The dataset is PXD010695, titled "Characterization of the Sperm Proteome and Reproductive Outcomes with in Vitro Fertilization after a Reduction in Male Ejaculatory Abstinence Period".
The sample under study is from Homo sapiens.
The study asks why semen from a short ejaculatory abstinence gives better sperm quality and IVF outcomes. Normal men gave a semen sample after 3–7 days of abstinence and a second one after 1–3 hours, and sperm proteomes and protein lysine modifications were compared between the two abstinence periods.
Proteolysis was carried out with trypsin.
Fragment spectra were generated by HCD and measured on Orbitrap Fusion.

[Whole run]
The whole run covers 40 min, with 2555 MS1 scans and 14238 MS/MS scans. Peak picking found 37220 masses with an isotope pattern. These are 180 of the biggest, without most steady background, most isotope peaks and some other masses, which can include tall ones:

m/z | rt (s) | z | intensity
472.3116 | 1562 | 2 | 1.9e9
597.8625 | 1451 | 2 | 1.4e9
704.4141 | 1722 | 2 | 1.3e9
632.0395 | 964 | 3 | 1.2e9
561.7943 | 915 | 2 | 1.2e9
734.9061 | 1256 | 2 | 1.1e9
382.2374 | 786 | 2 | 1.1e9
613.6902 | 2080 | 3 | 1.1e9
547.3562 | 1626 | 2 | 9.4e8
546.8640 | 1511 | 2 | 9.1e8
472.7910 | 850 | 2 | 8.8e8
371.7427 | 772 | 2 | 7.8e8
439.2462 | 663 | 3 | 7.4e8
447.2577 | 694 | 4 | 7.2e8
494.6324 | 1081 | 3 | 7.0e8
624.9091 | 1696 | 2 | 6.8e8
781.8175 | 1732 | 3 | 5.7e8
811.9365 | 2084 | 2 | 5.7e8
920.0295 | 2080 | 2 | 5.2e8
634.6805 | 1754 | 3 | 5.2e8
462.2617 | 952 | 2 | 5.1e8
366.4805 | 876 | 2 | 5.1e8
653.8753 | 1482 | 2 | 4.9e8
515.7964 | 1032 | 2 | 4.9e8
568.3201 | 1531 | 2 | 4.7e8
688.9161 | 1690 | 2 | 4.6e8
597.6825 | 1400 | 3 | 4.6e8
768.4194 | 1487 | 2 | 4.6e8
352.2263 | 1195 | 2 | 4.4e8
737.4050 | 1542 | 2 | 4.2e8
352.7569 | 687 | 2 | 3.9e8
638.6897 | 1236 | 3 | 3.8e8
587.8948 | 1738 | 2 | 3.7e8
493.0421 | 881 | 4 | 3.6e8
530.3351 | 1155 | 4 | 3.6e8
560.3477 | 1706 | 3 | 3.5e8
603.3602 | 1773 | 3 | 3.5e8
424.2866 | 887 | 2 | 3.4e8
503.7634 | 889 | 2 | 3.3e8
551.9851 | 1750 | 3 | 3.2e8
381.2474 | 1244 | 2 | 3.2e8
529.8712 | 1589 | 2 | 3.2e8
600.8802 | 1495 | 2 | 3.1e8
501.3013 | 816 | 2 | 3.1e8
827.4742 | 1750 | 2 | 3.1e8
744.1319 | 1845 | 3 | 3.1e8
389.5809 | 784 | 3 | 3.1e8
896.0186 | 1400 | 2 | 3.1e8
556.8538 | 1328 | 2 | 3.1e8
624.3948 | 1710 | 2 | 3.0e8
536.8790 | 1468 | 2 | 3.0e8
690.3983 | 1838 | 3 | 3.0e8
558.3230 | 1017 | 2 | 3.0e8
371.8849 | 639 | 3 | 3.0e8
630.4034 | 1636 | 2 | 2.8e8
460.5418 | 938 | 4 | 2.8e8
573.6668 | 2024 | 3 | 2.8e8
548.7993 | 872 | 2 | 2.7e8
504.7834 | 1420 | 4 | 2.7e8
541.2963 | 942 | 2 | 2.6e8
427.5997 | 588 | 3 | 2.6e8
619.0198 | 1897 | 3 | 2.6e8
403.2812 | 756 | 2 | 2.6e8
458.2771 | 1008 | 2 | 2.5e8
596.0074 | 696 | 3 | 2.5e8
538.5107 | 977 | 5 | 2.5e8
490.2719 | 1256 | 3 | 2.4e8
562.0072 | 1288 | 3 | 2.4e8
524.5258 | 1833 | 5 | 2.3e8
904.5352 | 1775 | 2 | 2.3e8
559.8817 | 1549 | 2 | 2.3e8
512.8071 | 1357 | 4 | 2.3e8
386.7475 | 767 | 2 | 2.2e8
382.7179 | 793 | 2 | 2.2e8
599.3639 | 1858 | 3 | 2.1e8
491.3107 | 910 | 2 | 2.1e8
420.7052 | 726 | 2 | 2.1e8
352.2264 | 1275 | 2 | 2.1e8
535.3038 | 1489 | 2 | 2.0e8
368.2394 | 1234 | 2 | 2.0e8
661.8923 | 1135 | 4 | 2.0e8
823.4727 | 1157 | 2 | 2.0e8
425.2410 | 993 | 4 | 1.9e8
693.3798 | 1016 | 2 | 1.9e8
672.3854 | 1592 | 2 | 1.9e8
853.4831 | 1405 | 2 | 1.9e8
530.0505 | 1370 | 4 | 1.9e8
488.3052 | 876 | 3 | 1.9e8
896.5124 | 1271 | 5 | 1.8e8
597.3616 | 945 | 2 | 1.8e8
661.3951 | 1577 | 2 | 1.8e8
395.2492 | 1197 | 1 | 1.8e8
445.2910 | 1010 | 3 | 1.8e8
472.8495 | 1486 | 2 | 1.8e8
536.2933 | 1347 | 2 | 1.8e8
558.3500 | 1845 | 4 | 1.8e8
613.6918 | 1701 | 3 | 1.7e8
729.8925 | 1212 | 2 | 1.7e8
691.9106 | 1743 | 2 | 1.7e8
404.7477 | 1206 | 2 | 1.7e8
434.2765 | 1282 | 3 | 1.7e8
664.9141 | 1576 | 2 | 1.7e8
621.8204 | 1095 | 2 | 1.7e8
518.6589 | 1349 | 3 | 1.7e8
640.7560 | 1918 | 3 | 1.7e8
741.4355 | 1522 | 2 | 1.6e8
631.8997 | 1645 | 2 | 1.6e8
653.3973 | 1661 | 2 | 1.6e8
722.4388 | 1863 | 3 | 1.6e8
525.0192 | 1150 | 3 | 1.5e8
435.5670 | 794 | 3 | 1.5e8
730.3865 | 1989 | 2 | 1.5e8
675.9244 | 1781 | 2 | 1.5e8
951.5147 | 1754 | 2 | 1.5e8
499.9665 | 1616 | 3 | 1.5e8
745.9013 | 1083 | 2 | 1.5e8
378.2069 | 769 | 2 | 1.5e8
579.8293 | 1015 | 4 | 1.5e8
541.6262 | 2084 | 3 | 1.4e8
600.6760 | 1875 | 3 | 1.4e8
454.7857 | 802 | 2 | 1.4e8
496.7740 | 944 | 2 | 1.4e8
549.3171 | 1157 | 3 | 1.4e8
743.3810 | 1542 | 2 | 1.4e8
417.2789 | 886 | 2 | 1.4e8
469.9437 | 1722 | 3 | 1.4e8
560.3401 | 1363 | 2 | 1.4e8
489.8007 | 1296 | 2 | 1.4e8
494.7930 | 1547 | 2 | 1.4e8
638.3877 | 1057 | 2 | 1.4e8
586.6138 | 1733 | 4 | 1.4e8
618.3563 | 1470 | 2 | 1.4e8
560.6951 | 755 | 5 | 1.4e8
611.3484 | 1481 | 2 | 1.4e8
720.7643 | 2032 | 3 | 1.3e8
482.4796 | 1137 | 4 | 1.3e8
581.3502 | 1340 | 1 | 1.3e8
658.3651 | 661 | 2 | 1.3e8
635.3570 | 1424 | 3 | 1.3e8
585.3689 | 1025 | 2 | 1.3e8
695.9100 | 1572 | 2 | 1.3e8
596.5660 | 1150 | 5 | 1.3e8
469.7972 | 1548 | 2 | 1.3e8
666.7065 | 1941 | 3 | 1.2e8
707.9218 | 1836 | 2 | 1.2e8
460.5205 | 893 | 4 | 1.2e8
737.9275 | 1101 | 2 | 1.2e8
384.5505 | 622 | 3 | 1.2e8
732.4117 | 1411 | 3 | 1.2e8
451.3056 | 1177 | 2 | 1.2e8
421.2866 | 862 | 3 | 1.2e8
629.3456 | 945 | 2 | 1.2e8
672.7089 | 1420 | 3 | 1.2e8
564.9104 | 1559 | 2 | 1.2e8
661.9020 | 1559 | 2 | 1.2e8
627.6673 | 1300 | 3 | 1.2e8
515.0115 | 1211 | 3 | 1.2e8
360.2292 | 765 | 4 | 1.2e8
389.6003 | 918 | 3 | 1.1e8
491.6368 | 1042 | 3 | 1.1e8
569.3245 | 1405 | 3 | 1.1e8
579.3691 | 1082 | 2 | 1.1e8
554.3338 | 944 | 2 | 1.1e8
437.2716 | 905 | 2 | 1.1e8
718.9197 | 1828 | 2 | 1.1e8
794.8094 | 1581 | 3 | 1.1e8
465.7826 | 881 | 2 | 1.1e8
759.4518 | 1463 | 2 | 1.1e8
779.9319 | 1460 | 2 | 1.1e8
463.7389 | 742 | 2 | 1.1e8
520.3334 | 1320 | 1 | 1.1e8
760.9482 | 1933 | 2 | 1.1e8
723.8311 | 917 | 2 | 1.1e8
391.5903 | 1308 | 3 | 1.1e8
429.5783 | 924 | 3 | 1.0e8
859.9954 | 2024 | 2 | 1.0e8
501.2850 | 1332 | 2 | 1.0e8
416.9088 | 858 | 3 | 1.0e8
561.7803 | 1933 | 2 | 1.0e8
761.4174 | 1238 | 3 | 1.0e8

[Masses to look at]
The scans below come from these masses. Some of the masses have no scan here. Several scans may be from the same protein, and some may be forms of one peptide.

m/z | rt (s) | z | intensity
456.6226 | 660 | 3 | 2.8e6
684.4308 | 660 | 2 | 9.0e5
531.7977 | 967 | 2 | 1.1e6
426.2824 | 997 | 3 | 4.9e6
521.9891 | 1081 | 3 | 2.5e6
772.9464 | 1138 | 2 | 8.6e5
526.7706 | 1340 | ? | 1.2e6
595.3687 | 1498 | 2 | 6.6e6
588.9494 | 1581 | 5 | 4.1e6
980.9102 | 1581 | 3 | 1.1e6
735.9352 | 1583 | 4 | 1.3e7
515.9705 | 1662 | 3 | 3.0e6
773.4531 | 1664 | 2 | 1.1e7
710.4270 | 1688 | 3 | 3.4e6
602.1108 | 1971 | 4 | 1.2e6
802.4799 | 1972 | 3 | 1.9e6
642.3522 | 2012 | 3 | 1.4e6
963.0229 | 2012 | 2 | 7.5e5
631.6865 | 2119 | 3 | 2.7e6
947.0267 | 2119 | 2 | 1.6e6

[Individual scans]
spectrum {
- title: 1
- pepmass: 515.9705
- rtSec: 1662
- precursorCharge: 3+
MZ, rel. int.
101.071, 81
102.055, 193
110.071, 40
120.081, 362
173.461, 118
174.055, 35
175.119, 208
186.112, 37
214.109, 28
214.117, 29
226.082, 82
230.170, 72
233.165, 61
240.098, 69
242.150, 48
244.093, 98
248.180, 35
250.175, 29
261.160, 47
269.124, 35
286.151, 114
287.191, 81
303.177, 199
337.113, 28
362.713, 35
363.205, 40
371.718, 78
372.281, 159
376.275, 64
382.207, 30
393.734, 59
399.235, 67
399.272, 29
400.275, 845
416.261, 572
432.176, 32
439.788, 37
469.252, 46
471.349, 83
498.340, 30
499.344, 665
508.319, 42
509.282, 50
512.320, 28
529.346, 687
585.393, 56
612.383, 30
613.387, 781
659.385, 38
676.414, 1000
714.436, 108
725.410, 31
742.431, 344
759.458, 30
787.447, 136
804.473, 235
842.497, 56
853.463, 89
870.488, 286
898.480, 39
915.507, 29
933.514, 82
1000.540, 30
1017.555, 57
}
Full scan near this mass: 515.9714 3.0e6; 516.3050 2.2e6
Top candidate: [+229.1629]-GIVNEQFLLQR - 99%
From: Very long-chain specific acyl-CoA dehydrogenase, mitochondrial (ACADVL, P49748)
Fragment matches:
175.119: y1+
303.177: y2+
416.261: y3+
529.346: y4+
676.414: y5+
804.473: y6+
933.514: y7+
287.191: b1+
400.275: b2+
499.344: b3+
613.387: b4+
742.431: b5+
870.488: b6+
1017.555: b7+
286.151: y2-NH3+
399.235: y3-NH3+
512.320: y4-NH3+
659.385: y5-NH3+
787.447: y6-NH3+
915.507: y7-H2O+
725.410: b5-NH3+
853.463: b6-NH3+
1000.540: b7-NH3+
372.281: a2+
471.349: a3+
585.393: a4+
714.436: a5+
842.497: a6+
214.117: internal-VN
226.082: internal-NE-H2O
233.165: internal-FL-CO
242.150: internal-LQ
244.093: internal-NE
261.160: internal-FL
101.071: Q immonium
102.055: E immonium
120.081: F immonium
230.170: intact tag

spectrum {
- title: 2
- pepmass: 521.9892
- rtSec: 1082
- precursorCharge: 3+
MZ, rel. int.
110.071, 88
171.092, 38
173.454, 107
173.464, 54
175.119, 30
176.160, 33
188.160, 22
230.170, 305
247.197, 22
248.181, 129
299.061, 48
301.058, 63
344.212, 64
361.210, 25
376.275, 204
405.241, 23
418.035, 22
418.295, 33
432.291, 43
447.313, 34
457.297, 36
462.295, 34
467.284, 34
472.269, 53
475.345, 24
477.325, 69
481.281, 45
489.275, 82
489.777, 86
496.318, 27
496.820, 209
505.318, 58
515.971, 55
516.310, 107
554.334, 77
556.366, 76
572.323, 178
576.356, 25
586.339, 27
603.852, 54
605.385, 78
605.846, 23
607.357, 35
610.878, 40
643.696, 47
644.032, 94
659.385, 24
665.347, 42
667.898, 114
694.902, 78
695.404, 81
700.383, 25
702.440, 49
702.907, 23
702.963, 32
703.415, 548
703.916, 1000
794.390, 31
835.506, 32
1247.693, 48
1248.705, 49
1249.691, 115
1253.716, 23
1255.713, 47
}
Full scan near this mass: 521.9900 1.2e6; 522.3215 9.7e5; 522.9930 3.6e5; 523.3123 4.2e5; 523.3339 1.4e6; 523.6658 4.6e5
Top candidate: [+229.1629]-NLDQMK[+229.1629]K[+229.1629] - 98%
From: Protein diaphanous homolog 1 (DIAPH1, O60610)
Fragment matches:
376.275: y1+
496.820: y4++
554.334: y5++
610.878: y6++
344.212: b1+
457.297: b2+
572.323: b3+
700.383: b4+
516.310: p-NH3+++
230.170: intact tag

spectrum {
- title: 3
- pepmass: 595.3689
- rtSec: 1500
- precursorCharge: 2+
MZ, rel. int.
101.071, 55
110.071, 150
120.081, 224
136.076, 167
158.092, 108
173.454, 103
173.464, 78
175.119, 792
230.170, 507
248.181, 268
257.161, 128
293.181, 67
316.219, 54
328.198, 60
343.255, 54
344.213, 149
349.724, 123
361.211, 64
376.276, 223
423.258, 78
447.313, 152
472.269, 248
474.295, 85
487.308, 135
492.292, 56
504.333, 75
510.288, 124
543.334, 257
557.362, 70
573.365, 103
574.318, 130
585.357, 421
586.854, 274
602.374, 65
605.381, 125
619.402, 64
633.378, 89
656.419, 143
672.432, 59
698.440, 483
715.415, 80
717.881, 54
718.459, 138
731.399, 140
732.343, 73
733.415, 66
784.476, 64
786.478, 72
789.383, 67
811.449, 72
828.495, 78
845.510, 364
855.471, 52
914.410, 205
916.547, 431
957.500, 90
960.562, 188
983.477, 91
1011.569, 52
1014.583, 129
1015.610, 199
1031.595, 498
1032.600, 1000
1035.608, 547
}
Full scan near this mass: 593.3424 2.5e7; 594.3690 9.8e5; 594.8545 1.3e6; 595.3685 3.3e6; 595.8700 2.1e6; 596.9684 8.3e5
Top candidate: [+229.1629]-NQIIFAVR - 99%
From: Molybdopterin synthase sulfur carrier subunit (MOCS2, O96033)
Fragment matches:
175.119: y1+
492.292: y4+
605.381: y5+
718.459: y6+
344.213: b1+
472.269: b2+
585.357: b3+
698.440: b4+
845.510: b5+
916.547: b6+
1015.610: b7+
158.092: y1-NH3+
257.161: y2-NH3+
328.198: y3-NH3+
316.219: a1+
557.362: a3+
586.854: p-NH3++
101.071: Q immonium
120.081: F immonium
230.170: intact tag

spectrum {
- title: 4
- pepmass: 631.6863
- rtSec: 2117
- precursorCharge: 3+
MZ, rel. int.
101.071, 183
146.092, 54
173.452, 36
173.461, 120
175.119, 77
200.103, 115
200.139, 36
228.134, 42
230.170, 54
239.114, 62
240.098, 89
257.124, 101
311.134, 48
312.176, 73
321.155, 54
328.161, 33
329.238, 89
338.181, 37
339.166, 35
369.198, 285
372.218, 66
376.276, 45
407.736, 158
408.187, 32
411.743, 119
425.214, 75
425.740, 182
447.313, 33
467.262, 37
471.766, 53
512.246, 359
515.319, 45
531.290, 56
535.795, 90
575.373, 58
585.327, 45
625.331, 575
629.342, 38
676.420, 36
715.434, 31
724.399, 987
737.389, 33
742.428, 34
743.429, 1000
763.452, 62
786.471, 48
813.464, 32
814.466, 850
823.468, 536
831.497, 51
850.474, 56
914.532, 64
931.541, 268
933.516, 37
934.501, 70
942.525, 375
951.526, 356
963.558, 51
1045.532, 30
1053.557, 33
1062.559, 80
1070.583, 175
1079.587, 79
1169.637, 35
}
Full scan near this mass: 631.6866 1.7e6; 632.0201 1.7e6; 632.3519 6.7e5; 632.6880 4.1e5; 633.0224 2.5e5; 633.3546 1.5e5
Top candidate: [+229.1629]-VWDLAQQVVLSSYR - 99%
From: Methylosome protein WDR77 (WDR77, Q9BQA1)
Fragment matches:
175.119: y1+
338.181: y2+
425.214: y3+
512.246: y4+
625.331: y5+
724.399: y6+
823.468: y7+
951.526: y8+
1079.587: y9+
329.238: b1+
515.319: b2+
743.429: b4+
814.466: b5+
942.525: b6+
1070.583: b7+
321.155: y2-NH3+
408.187: y3-NH3+
933.516: y8-H2O+
934.501: y8-NH3+
467.262: y8-H2O++
1062.559: y9-NH3+
531.290: y9-H2O++
1053.557: b7-NH3+
715.434: a4+
786.471: a5+
914.532: a6+
200.103: internal-AQ
200.139: internal-QV-CO
228.134: internal-QV
257.124: internal-QQ
328.161: internal-AQQ
101.071: Q immonium
230.170: intact tag
Looks chimeric with: [+229.1629]-GAHQNIIPASTGAAK[+229.1629] (3+, m/z 632.04): y1+ 376.276, y2+ 447.313, y4+ 575.373, y5+ 676.420, b5+ 737.389, y6+ 763.452, b6+ 850.474, y8+ 931.541, b7+ 963.558

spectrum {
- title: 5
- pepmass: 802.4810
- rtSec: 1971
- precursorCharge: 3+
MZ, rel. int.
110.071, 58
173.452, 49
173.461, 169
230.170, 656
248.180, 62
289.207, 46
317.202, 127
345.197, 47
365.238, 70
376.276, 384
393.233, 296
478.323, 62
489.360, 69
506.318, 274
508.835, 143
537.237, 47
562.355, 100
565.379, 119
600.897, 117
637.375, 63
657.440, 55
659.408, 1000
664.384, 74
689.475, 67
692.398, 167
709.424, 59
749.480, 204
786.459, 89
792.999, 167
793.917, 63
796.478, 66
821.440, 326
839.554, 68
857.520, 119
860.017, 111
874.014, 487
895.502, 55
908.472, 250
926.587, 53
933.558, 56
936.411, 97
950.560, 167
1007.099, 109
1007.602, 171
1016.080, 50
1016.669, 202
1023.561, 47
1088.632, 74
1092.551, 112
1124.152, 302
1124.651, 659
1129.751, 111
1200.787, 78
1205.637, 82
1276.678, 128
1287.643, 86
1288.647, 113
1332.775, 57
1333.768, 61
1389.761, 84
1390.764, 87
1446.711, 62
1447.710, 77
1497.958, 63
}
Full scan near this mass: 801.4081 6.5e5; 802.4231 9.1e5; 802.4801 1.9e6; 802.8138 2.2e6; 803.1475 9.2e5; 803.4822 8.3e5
Top candidate: [+229.1629]-YLWESPSLAIK[+229.1629]PWK[+229.1629] - 99%
From: Elongator complex protein 1 (ELP1, O95163)
Fragment matches:
376.276: y1+
562.355: y2+
659.408: y3+
1016.669: y4+
508.835: y4++
1129.751: y5+
565.379: y5++
1200.787: y6+
600.897: y6++
657.440: y7++
1497.958: y9+
749.480: y9++
792.999: y10++
857.520: y11++
950.560: y12++
1007.099: y13++
393.233: b1+
506.318: b2+
692.398: b3+
821.440: b4+
908.472: b5+
1092.551: b7+
1205.637: b8+
1276.678: b9+
1389.761: b10+
874.014: b11++
365.238: a1+
478.323: a2+
796.478: p-H2O+++
839.554: internal-PSLAIK[+229.1629]
230.170: intact tag
1007.602: y13++ 13C
1390.764: b10+ 13C

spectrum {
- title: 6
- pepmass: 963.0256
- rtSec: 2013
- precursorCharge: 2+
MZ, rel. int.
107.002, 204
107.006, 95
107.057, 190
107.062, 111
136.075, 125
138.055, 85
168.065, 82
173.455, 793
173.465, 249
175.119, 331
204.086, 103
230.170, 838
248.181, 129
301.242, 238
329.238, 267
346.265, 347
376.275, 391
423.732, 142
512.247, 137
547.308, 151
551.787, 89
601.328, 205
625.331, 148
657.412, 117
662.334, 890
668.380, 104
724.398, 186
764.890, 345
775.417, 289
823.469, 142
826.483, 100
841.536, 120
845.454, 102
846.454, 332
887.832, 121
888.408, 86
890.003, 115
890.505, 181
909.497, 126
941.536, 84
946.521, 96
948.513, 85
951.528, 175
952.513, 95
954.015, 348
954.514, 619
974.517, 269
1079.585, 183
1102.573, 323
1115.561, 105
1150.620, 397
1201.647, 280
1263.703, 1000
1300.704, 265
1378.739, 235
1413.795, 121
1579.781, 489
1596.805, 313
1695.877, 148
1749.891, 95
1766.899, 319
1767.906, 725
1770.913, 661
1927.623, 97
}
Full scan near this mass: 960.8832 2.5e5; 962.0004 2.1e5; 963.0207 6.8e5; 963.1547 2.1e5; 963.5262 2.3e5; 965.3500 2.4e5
Against scan 4, this peptide measures about 32.00 Da heavier. Recurring here: scan 4's b1+, y1+, y4+, y5+, y6+, y7+, y8+ and y9+. Moved by the same mass: scan 4's b2+ to 547.308, b4+ to 775.417, b5+ to 846.454, b6+ to 974.517, b7+ to 1102.573.
Top candidate: [+229.1629]-VW[+31.9898]DLAQQVVLSSYR - 90%
From: Methylosome protein WDR77 (WDR77, Q9BQA1)
Fragment matches:
175.119: y1+
512.247: y4+
625.331: y5+
724.398: y6+
823.469: y7+
951.528: y8+
1079.585: y9+
1150.620: y10+
1263.703: y11+
1378.739: y12+
1596.805: y13+
329.238: b1+
547.308: b2+
662.334: b3+
775.417: b4+
846.454: b5+
974.517: b6+
1102.573: b7+
1201.647: b8+
1300.704: b9+
1413.795: b10+
1579.781: y13-NH3+
301.242: a1+
946.521: a6+
954.015: p-H2O++
954.514: p-NH3++
136.075: Y immonium
230.170: intact tag

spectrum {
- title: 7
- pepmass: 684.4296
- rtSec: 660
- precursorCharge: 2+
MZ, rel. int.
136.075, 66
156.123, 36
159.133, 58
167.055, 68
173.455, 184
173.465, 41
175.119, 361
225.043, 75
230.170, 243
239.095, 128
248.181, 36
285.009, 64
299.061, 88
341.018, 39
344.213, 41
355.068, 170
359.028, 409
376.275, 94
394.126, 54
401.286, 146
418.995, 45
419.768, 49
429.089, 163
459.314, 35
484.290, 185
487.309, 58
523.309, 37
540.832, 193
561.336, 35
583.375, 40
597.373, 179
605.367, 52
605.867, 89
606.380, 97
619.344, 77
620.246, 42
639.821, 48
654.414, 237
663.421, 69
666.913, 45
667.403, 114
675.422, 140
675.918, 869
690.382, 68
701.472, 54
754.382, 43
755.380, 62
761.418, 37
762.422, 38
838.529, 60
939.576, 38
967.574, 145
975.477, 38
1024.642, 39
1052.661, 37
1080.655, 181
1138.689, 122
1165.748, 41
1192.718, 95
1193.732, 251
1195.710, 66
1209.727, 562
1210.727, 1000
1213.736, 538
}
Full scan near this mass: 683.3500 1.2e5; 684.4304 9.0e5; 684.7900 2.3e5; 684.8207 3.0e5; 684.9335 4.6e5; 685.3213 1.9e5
Top candidate: [+229.1629]-NK[+229.1629]HEIIR - 95%
From: Protein diaphanous homolog 1 (DIAPH1, O60610)
Fragment matches:
175.119: y1+
401.286: y3+
1024.642: y6+
344.213: b1+
701.472: b2+
838.529: b3+
967.574: b4+
484.290: b4++
1080.655: b5+
540.832: b5++
1193.732: b6+
597.373: b6++
939.576: a4+
1052.661: a5+
1165.748: a6+
675.422: p-H2O++
675.918: p-NH3++
230.170: intact tag

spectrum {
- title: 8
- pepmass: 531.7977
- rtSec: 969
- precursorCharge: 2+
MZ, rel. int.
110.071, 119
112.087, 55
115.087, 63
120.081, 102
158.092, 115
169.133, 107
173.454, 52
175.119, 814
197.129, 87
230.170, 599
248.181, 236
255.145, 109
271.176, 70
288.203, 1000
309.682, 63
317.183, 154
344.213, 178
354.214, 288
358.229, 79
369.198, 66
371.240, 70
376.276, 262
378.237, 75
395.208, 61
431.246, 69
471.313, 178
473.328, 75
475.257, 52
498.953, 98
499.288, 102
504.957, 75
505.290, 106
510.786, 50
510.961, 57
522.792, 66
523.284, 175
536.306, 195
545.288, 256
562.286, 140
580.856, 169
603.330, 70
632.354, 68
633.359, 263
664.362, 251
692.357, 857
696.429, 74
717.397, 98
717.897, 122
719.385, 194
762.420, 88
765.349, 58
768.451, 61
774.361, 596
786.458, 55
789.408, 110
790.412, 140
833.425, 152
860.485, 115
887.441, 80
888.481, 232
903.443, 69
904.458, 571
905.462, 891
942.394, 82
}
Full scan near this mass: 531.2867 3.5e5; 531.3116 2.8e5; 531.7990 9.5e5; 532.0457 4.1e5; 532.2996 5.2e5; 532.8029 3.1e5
Top candidate: [+229.1629]-NSGGFPVR - 98%
From: Elongator complex protein 1 (ELP1, O95163)
Fragment matches:
175.119: y1+
371.240: y3+
632.354: y6+
719.385: y7+
344.213: b1+
431.246: b2+
545.288: b4+
692.357: b5+
789.408: b6+
888.481: b7+
158.092: y1-NH3+
354.214: y3-NH3+
664.362: a5+
860.485: a7+
522.792: p-H2O++
523.284: p-NH3++
112.087: R-NH3 immonium
120.081: F immonium
230.170: intact tag

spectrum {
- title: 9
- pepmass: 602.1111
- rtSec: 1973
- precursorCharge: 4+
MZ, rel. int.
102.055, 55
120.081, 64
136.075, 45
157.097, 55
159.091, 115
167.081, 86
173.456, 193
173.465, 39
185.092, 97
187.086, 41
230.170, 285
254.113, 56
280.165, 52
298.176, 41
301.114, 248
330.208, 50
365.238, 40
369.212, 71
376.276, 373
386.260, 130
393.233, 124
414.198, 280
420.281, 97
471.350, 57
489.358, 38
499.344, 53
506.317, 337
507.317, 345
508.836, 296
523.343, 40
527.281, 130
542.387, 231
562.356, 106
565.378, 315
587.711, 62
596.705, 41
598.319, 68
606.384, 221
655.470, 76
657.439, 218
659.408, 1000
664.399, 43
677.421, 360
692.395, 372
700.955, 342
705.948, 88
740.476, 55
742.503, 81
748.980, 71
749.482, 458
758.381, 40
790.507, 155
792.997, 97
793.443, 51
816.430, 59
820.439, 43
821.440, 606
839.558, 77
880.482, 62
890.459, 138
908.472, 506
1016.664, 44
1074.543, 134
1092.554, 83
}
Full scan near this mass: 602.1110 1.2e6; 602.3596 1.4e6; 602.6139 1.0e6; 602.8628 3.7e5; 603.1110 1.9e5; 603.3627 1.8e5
The same neutral mass as scan 5, in a different charge state and at about the same time. Shared peaks include scan 5's y2+, y3+, y4+, y4++, y5++, y7++, y9++ and y10++.
Top candidate: [+229.1629]-YLWESPSLAIK[+229.1629]PWK[+229.1629] - 99%
From: Elongator complex protein 1 (ELP1, O95163)
Fragment matches:
376.276: y1+
562.356: y2+
659.408: y3+
330.208: y3++
1016.664: y4+
508.836: y4++
565.378: y5++
657.439: y7++
700.955: y8++
749.482: y9++
792.997: y10++
393.233: b1+
506.317: b2+
692.395: b3+
821.440: b4+
908.472: b5+
1092.554: b7+
740.476: y9-H2O++
890.459: b5-H2O+
1074.543: b7-H2O+
365.238: a1+
664.399: a3+
793.443: a4+
880.482: a5+
157.097: internal-SP-CO
167.081: internal-SP-H2O
185.092: internal-SP
280.165: internal-PSL-H2O
298.176: internal-PSL
369.212: internal-PSLA
471.350: internal-IK[+229.1629]
542.387: internal-AIK[+229.1629]
655.470: internal-LAIK[+229.1629]
839.558: internal-PSLAIK[+229.1629]
102.055: E immonium
136.075: Y immonium
159.091: W immonium
230.170: intact tag

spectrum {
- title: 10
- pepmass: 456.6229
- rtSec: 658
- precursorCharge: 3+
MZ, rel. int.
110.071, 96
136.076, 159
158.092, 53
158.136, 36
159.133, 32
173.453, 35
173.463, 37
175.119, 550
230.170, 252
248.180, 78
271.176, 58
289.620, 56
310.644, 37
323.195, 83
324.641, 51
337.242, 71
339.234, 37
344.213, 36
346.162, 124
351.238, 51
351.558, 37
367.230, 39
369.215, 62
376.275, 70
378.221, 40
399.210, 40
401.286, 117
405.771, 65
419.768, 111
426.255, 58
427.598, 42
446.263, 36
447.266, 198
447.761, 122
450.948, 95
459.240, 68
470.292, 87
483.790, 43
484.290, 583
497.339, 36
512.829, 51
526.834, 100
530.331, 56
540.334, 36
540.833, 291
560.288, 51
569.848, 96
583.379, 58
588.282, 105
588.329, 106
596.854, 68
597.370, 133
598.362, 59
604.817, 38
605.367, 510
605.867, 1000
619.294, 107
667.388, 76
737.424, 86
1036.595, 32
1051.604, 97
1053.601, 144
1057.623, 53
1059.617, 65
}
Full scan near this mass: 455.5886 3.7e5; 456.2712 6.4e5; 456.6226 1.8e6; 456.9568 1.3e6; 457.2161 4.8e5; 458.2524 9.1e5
The same neutral mass as scan 7, at another charge and at about the same time. The peaks in common include that scan's b1+, b4++, b5++, b6++, y1+ and y3+.
Top candidate: [+229.1629]-NK[+229.1629]HEIIR - 99%
From: Protein diaphanous homolog 1 (DIAPH1, O60610)
Fragment matches:
175.119: y1+
401.286: y3+
530.331: y4+
667.388: y5+
512.829: y6++
344.213: b1+
351.238: b2++
419.768: b3++
484.290: b4++
540.833: b5++
597.370: b6++
158.092: y1-NH3+
271.176: y2-NH3+
450.948: p-NH3+++
110.071: H immonium
230.170: intact tag

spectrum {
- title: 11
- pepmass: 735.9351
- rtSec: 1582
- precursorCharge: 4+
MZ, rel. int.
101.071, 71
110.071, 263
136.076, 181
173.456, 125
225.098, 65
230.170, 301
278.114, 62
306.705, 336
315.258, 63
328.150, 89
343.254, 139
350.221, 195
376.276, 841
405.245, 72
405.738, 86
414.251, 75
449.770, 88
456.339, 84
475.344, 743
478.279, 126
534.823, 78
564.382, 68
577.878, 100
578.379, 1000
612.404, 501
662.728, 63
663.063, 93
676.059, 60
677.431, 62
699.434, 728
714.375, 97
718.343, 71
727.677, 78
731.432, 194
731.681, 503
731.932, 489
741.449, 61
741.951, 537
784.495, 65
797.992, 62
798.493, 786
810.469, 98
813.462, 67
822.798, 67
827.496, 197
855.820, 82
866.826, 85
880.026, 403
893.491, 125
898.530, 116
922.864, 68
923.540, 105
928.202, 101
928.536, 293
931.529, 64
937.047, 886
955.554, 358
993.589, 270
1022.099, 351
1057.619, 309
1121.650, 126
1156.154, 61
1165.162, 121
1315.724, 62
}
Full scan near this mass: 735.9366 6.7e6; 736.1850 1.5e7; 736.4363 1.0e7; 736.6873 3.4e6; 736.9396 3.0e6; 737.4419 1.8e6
Top candidate: [+229.1629]-IINEVK[+229.1629]PTEIYNLGAQSHVK[+229.1629] - 99%
From: GDP-mannose 4,6 dehydratase (GMDS, O60547)
Fragment matches:
376.276: y1+
475.344: y2+
612.404: y3+
306.705: y3++
350.221: y4++
827.496: y5+
414.251: y5++
898.530: y6+
449.770: y6++
955.554: y7+
478.279: y7++
534.823: y8++
893.491: y14++
866.826: y19+++
343.254: b1+
456.339: b2+
798.493: b5+
578.379: b6++
677.431: b8++
741.951: b9++
880.026: b11++
937.047: b12++
993.589: b13++
1022.099: b14++
1057.619: b15++
1121.650: b16++
1165.162: b17++
822.798: b18+++
855.820: b19+++
810.469: y5-NH3+
405.245: y5-H2O++
405.738: y5-NH3++
928.536: b12-NH3++
1156.154: b17-H2O++
315.258: a1+
731.432: p-H2O++++
731.681: p-NH3++++
225.098: internal-SH
278.114: internal-YN
328.150: internal-PTE
718.343: internal-PTEIYN
101.071: Q immonium
110.071: H immonium
136.076: Y immonium
230.170: intact tag
731.932: p-NH3++++ 13C

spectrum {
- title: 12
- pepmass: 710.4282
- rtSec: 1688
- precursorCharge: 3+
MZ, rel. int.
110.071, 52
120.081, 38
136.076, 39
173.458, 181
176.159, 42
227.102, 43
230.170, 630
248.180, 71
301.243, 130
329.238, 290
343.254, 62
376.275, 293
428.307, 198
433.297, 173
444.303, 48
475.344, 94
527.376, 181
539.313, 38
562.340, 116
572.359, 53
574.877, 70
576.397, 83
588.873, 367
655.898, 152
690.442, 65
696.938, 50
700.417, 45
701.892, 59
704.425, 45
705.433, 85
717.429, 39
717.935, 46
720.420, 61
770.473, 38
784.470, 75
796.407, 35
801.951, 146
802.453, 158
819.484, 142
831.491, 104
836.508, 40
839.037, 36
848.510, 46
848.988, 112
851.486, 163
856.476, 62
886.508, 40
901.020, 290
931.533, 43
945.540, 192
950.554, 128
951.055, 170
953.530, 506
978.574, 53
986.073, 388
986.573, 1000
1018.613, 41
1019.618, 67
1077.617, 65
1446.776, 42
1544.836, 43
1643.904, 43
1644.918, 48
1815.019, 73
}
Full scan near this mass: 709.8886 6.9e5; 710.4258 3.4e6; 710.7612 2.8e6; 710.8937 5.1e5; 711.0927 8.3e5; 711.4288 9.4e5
Top candidate: [+229.1629]-VVVYEK[+229.1629]PFFEGK[+229.1629] - 99%
From: Beta/gamma crystallin domain-containing protein 1 (CRYBG1, Q9Y4K1)
Fragment matches:
376.275: y1+
433.297: y2+
562.340: y3+
856.476: y5+
953.530: y6+
655.898: y7++
720.420: y8++
801.951: y9++
851.486: y10++
901.020: y11++
329.238: b1+
428.307: b2+
527.376: b3+
690.442: b4+
819.484: b5+
588.873: b6++
784.470: b9++
848.988: b10++
301.243: a1+
704.425: p-H2O+++
120.081: F immonium
136.076: Y immonium
230.170: intact tag
802.453: y9++ 13C

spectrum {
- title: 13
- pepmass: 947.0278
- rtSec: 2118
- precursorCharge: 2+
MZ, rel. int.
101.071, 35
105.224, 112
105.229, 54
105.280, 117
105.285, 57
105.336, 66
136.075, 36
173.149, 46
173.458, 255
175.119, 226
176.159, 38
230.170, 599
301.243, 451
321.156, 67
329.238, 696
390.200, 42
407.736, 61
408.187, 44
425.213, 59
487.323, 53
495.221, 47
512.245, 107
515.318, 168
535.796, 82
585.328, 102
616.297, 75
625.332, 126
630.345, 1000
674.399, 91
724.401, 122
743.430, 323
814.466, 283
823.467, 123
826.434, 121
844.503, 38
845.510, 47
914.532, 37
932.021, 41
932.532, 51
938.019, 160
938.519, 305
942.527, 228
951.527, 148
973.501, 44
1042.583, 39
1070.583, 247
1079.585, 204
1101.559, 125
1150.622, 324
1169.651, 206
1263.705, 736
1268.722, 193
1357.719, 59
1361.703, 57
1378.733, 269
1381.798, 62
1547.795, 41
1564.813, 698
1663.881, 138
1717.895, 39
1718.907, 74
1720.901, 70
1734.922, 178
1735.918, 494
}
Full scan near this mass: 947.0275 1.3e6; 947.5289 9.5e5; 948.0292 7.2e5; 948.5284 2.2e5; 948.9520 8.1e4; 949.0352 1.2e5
Same neutral mass as scan 4, in a different charge state and at about the same time. Shared peaks include scan 4's y1+, y3+, y4+, y5+, y6+, y7+, y8+ and y9+.
Top candidate: [+229.1629]-VWDLAQQVVLSSYR - 99%
From: Methylosome protein WDR77 (WDR77, Q9BQA1)
Fragment matches:
175.119: y1+
425.213: y3+
512.245: y4+
625.332: y5+
724.401: y6+
823.467: y7+
951.527: y8+
1079.585: y9+
1150.622: y10+
1263.705: y11+
1378.733: y12+
1564.813: y13+
329.238: b1+
515.318: b2+
630.345: b3+
743.430: b4+
814.466: b5+
942.527: b6+
1070.583: b7+
1169.651: b8+
1268.722: b9+
1381.798: b10+
321.156: y2-NH3+
408.187: y3-NH3+
495.221: y4-NH3+
1361.703: y12-NH3+
1547.795: y13-NH3+
301.243: a1+
487.323: a2+
914.532: a6+
1042.583: a7+
938.019: p-H2O++
938.519: p-NH3++
101.071: Q immonium
136.075: Y immonium
230.170: intact tag
Looks chimeric with: [+229.1629]-C[+57.0215]PEPIFQPGLLGQAEQGLPALAFR (3+, m/z 946.85): b3+ 616.297, y6+ 674.399, b5+ 826.434, y8+ 844.503, b6+ 973.501, b7+ 1101.559, y13+ 1357.719

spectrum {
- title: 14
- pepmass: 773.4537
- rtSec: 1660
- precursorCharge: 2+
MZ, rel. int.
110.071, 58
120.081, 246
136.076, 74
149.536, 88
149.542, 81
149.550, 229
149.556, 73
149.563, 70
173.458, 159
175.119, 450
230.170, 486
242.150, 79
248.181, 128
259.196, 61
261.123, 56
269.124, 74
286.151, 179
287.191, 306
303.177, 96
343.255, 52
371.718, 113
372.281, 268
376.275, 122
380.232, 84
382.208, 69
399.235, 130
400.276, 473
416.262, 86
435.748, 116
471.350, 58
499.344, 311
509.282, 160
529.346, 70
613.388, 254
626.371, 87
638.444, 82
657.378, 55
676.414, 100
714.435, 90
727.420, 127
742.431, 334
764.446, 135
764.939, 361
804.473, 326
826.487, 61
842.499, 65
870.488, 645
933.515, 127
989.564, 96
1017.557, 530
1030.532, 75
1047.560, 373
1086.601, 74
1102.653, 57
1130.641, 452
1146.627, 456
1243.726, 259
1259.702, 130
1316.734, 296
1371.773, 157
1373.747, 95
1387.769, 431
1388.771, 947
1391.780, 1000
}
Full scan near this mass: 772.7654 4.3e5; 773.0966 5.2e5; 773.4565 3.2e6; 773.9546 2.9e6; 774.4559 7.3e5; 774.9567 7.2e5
Same neutral mass as scan 1, in a different charge state and at about the same time. Recurring here: that scan's b7+, y1+, y2+, y3+, y4+, y5+, y6+ and y7+.
Top candidate: [+229.1629]-GIVNEQFLLQR - 99%
From: Very long-chain specific acyl-CoA dehydrogenase, mitochondrial (ACADVL, P49748)
Fragment matches:
175.119: y1+
303.177: y2+
416.262: y3+
529.346: y4+
676.414: y5+
804.473: y6+
933.515: y7+
1047.560: y8+
1146.627: y9+
1259.702: y10+
287.191: b1+
400.276: b2+
499.344: b3+
613.388: b4+
742.431: b5+
870.488: b6+
1017.557: b7+
1130.641: b8+
1243.726: b9+
1371.773: b10+
286.151: y2-NH3+
399.235: y3-NH3+
1030.532: y8-NH3+
259.196: a1+
372.281: a2+
471.350: a3+
714.435: a5+
842.499: a6+
989.564: a7+
1102.653: a8+
764.446: p-H2O++
764.939: p-NH3++
242.150: internal-LQ
120.081: F immonium
230.170: intact tag

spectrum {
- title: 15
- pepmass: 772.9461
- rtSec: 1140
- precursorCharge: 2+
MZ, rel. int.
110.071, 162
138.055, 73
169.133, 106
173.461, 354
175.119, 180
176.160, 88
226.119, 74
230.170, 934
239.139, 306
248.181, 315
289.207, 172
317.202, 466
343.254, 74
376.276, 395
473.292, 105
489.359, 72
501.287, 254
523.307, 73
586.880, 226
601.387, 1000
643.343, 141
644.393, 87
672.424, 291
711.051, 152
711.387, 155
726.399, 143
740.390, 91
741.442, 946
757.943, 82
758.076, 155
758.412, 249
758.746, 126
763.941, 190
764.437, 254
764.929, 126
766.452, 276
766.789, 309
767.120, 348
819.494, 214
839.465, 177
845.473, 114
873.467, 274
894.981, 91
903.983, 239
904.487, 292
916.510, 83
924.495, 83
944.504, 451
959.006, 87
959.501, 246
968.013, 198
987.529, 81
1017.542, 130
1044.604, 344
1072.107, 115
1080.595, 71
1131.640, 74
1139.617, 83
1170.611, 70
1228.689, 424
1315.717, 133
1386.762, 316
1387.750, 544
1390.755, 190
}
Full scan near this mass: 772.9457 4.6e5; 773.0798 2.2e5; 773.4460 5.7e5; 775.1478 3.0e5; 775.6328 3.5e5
Top candidate: [+229.1629]-SPSPQFAPQK[+229.1629] - 99%
From: Protein Shroom2 (SHROOM2, Q13796)
Fragment matches:
376.276: y1+
601.387: y3+
672.424: y4+
819.494: y5+
1044.604: y7+
1131.640: y8+
1228.689: y9+
317.202: b1+
501.287: b3+
726.399: b5+
873.467: b6+
944.504: b7+
289.207: a1+
473.292: a3+
845.473: a6+
916.510: a7+
763.941: p-H2O++
764.437: p-NH3++
230.170: intact tag

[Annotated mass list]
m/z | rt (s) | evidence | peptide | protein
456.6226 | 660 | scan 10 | [+229.1629]-NK[+229.1629]HEIIR | DIAPH1
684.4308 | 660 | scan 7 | [+229.1629]-NK[+229.1629]HEIIR | DIAPH1
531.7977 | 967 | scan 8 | [+229.1629]-NSGGFPVR | ELP1
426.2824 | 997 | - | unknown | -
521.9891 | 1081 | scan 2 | [+229.1629]-NLDQMK[+229.1629]K[+229.1629] | DIAPH1
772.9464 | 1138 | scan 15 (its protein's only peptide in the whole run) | [+229.1629]-SPSPQFAPQK[+229.1629] | SHROOM2 (rests on one peptide)
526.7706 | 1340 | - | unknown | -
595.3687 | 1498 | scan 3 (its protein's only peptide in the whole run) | [+229.1629]-NQIIFAVR | MOCS2 (rests on one peptide)
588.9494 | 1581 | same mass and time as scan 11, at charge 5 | [+229.1629]-IINEVK[+229.1629]PTEIYNLGAQSHVK[+229.1629] | GMDS
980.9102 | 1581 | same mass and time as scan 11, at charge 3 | [+229.1629]-IINEVK[+229.1629]PTEIYNLGAQSHVK[+229.1629] | GMDS
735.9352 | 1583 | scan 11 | [+229.1629]-IINEVK[+229.1629]PTEIYNLGAQSHVK[+229.1629] | GMDS
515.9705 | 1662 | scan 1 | [+229.1629]-GIVNEQFLLQR | ACADVL
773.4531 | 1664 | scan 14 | [+229.1629]-GIVNEQFLLQR | ACADVL
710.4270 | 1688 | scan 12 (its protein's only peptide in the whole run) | [+229.1629]-VVVYEK[+229.1629]PFFEGK[+229.1629] | CRYBG1 (rests on one peptide)
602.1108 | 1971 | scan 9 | [+229.1629]-YLWESPSLAIK[+229.1629]PWK[+229.1629] | ELP1
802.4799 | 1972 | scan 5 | [+229.1629]-YLWESPSLAIK[+229.1629]PWK[+229.1629] | ELP1
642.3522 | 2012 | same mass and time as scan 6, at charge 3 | [+229.1629]-VW[+31.9898]DLAQQVVLSSYR | WDR77
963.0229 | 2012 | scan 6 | [+229.1629]-VW[+31.9898]DLAQQVVLSSYR | WDR77
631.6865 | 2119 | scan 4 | [+229.1629]-VWDLAQQVVLSSYR | WDR77
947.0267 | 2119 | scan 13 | [+229.1629]-VWDLAQQVVLSSYR | WDR77

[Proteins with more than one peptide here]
- Scans 2, 7 and 10: 2 peptides of Protein diaphanous homolog 1 (DIAPH1, O60610). These scans cover residues 213-219 and 1058-1064 of its 1272 residues.
- Scans 5, 8 and 9: 2 peptides of Elongator complex protein 1 (ELP1, O95163). These scans cover residues 581-602 of its 1332 residues.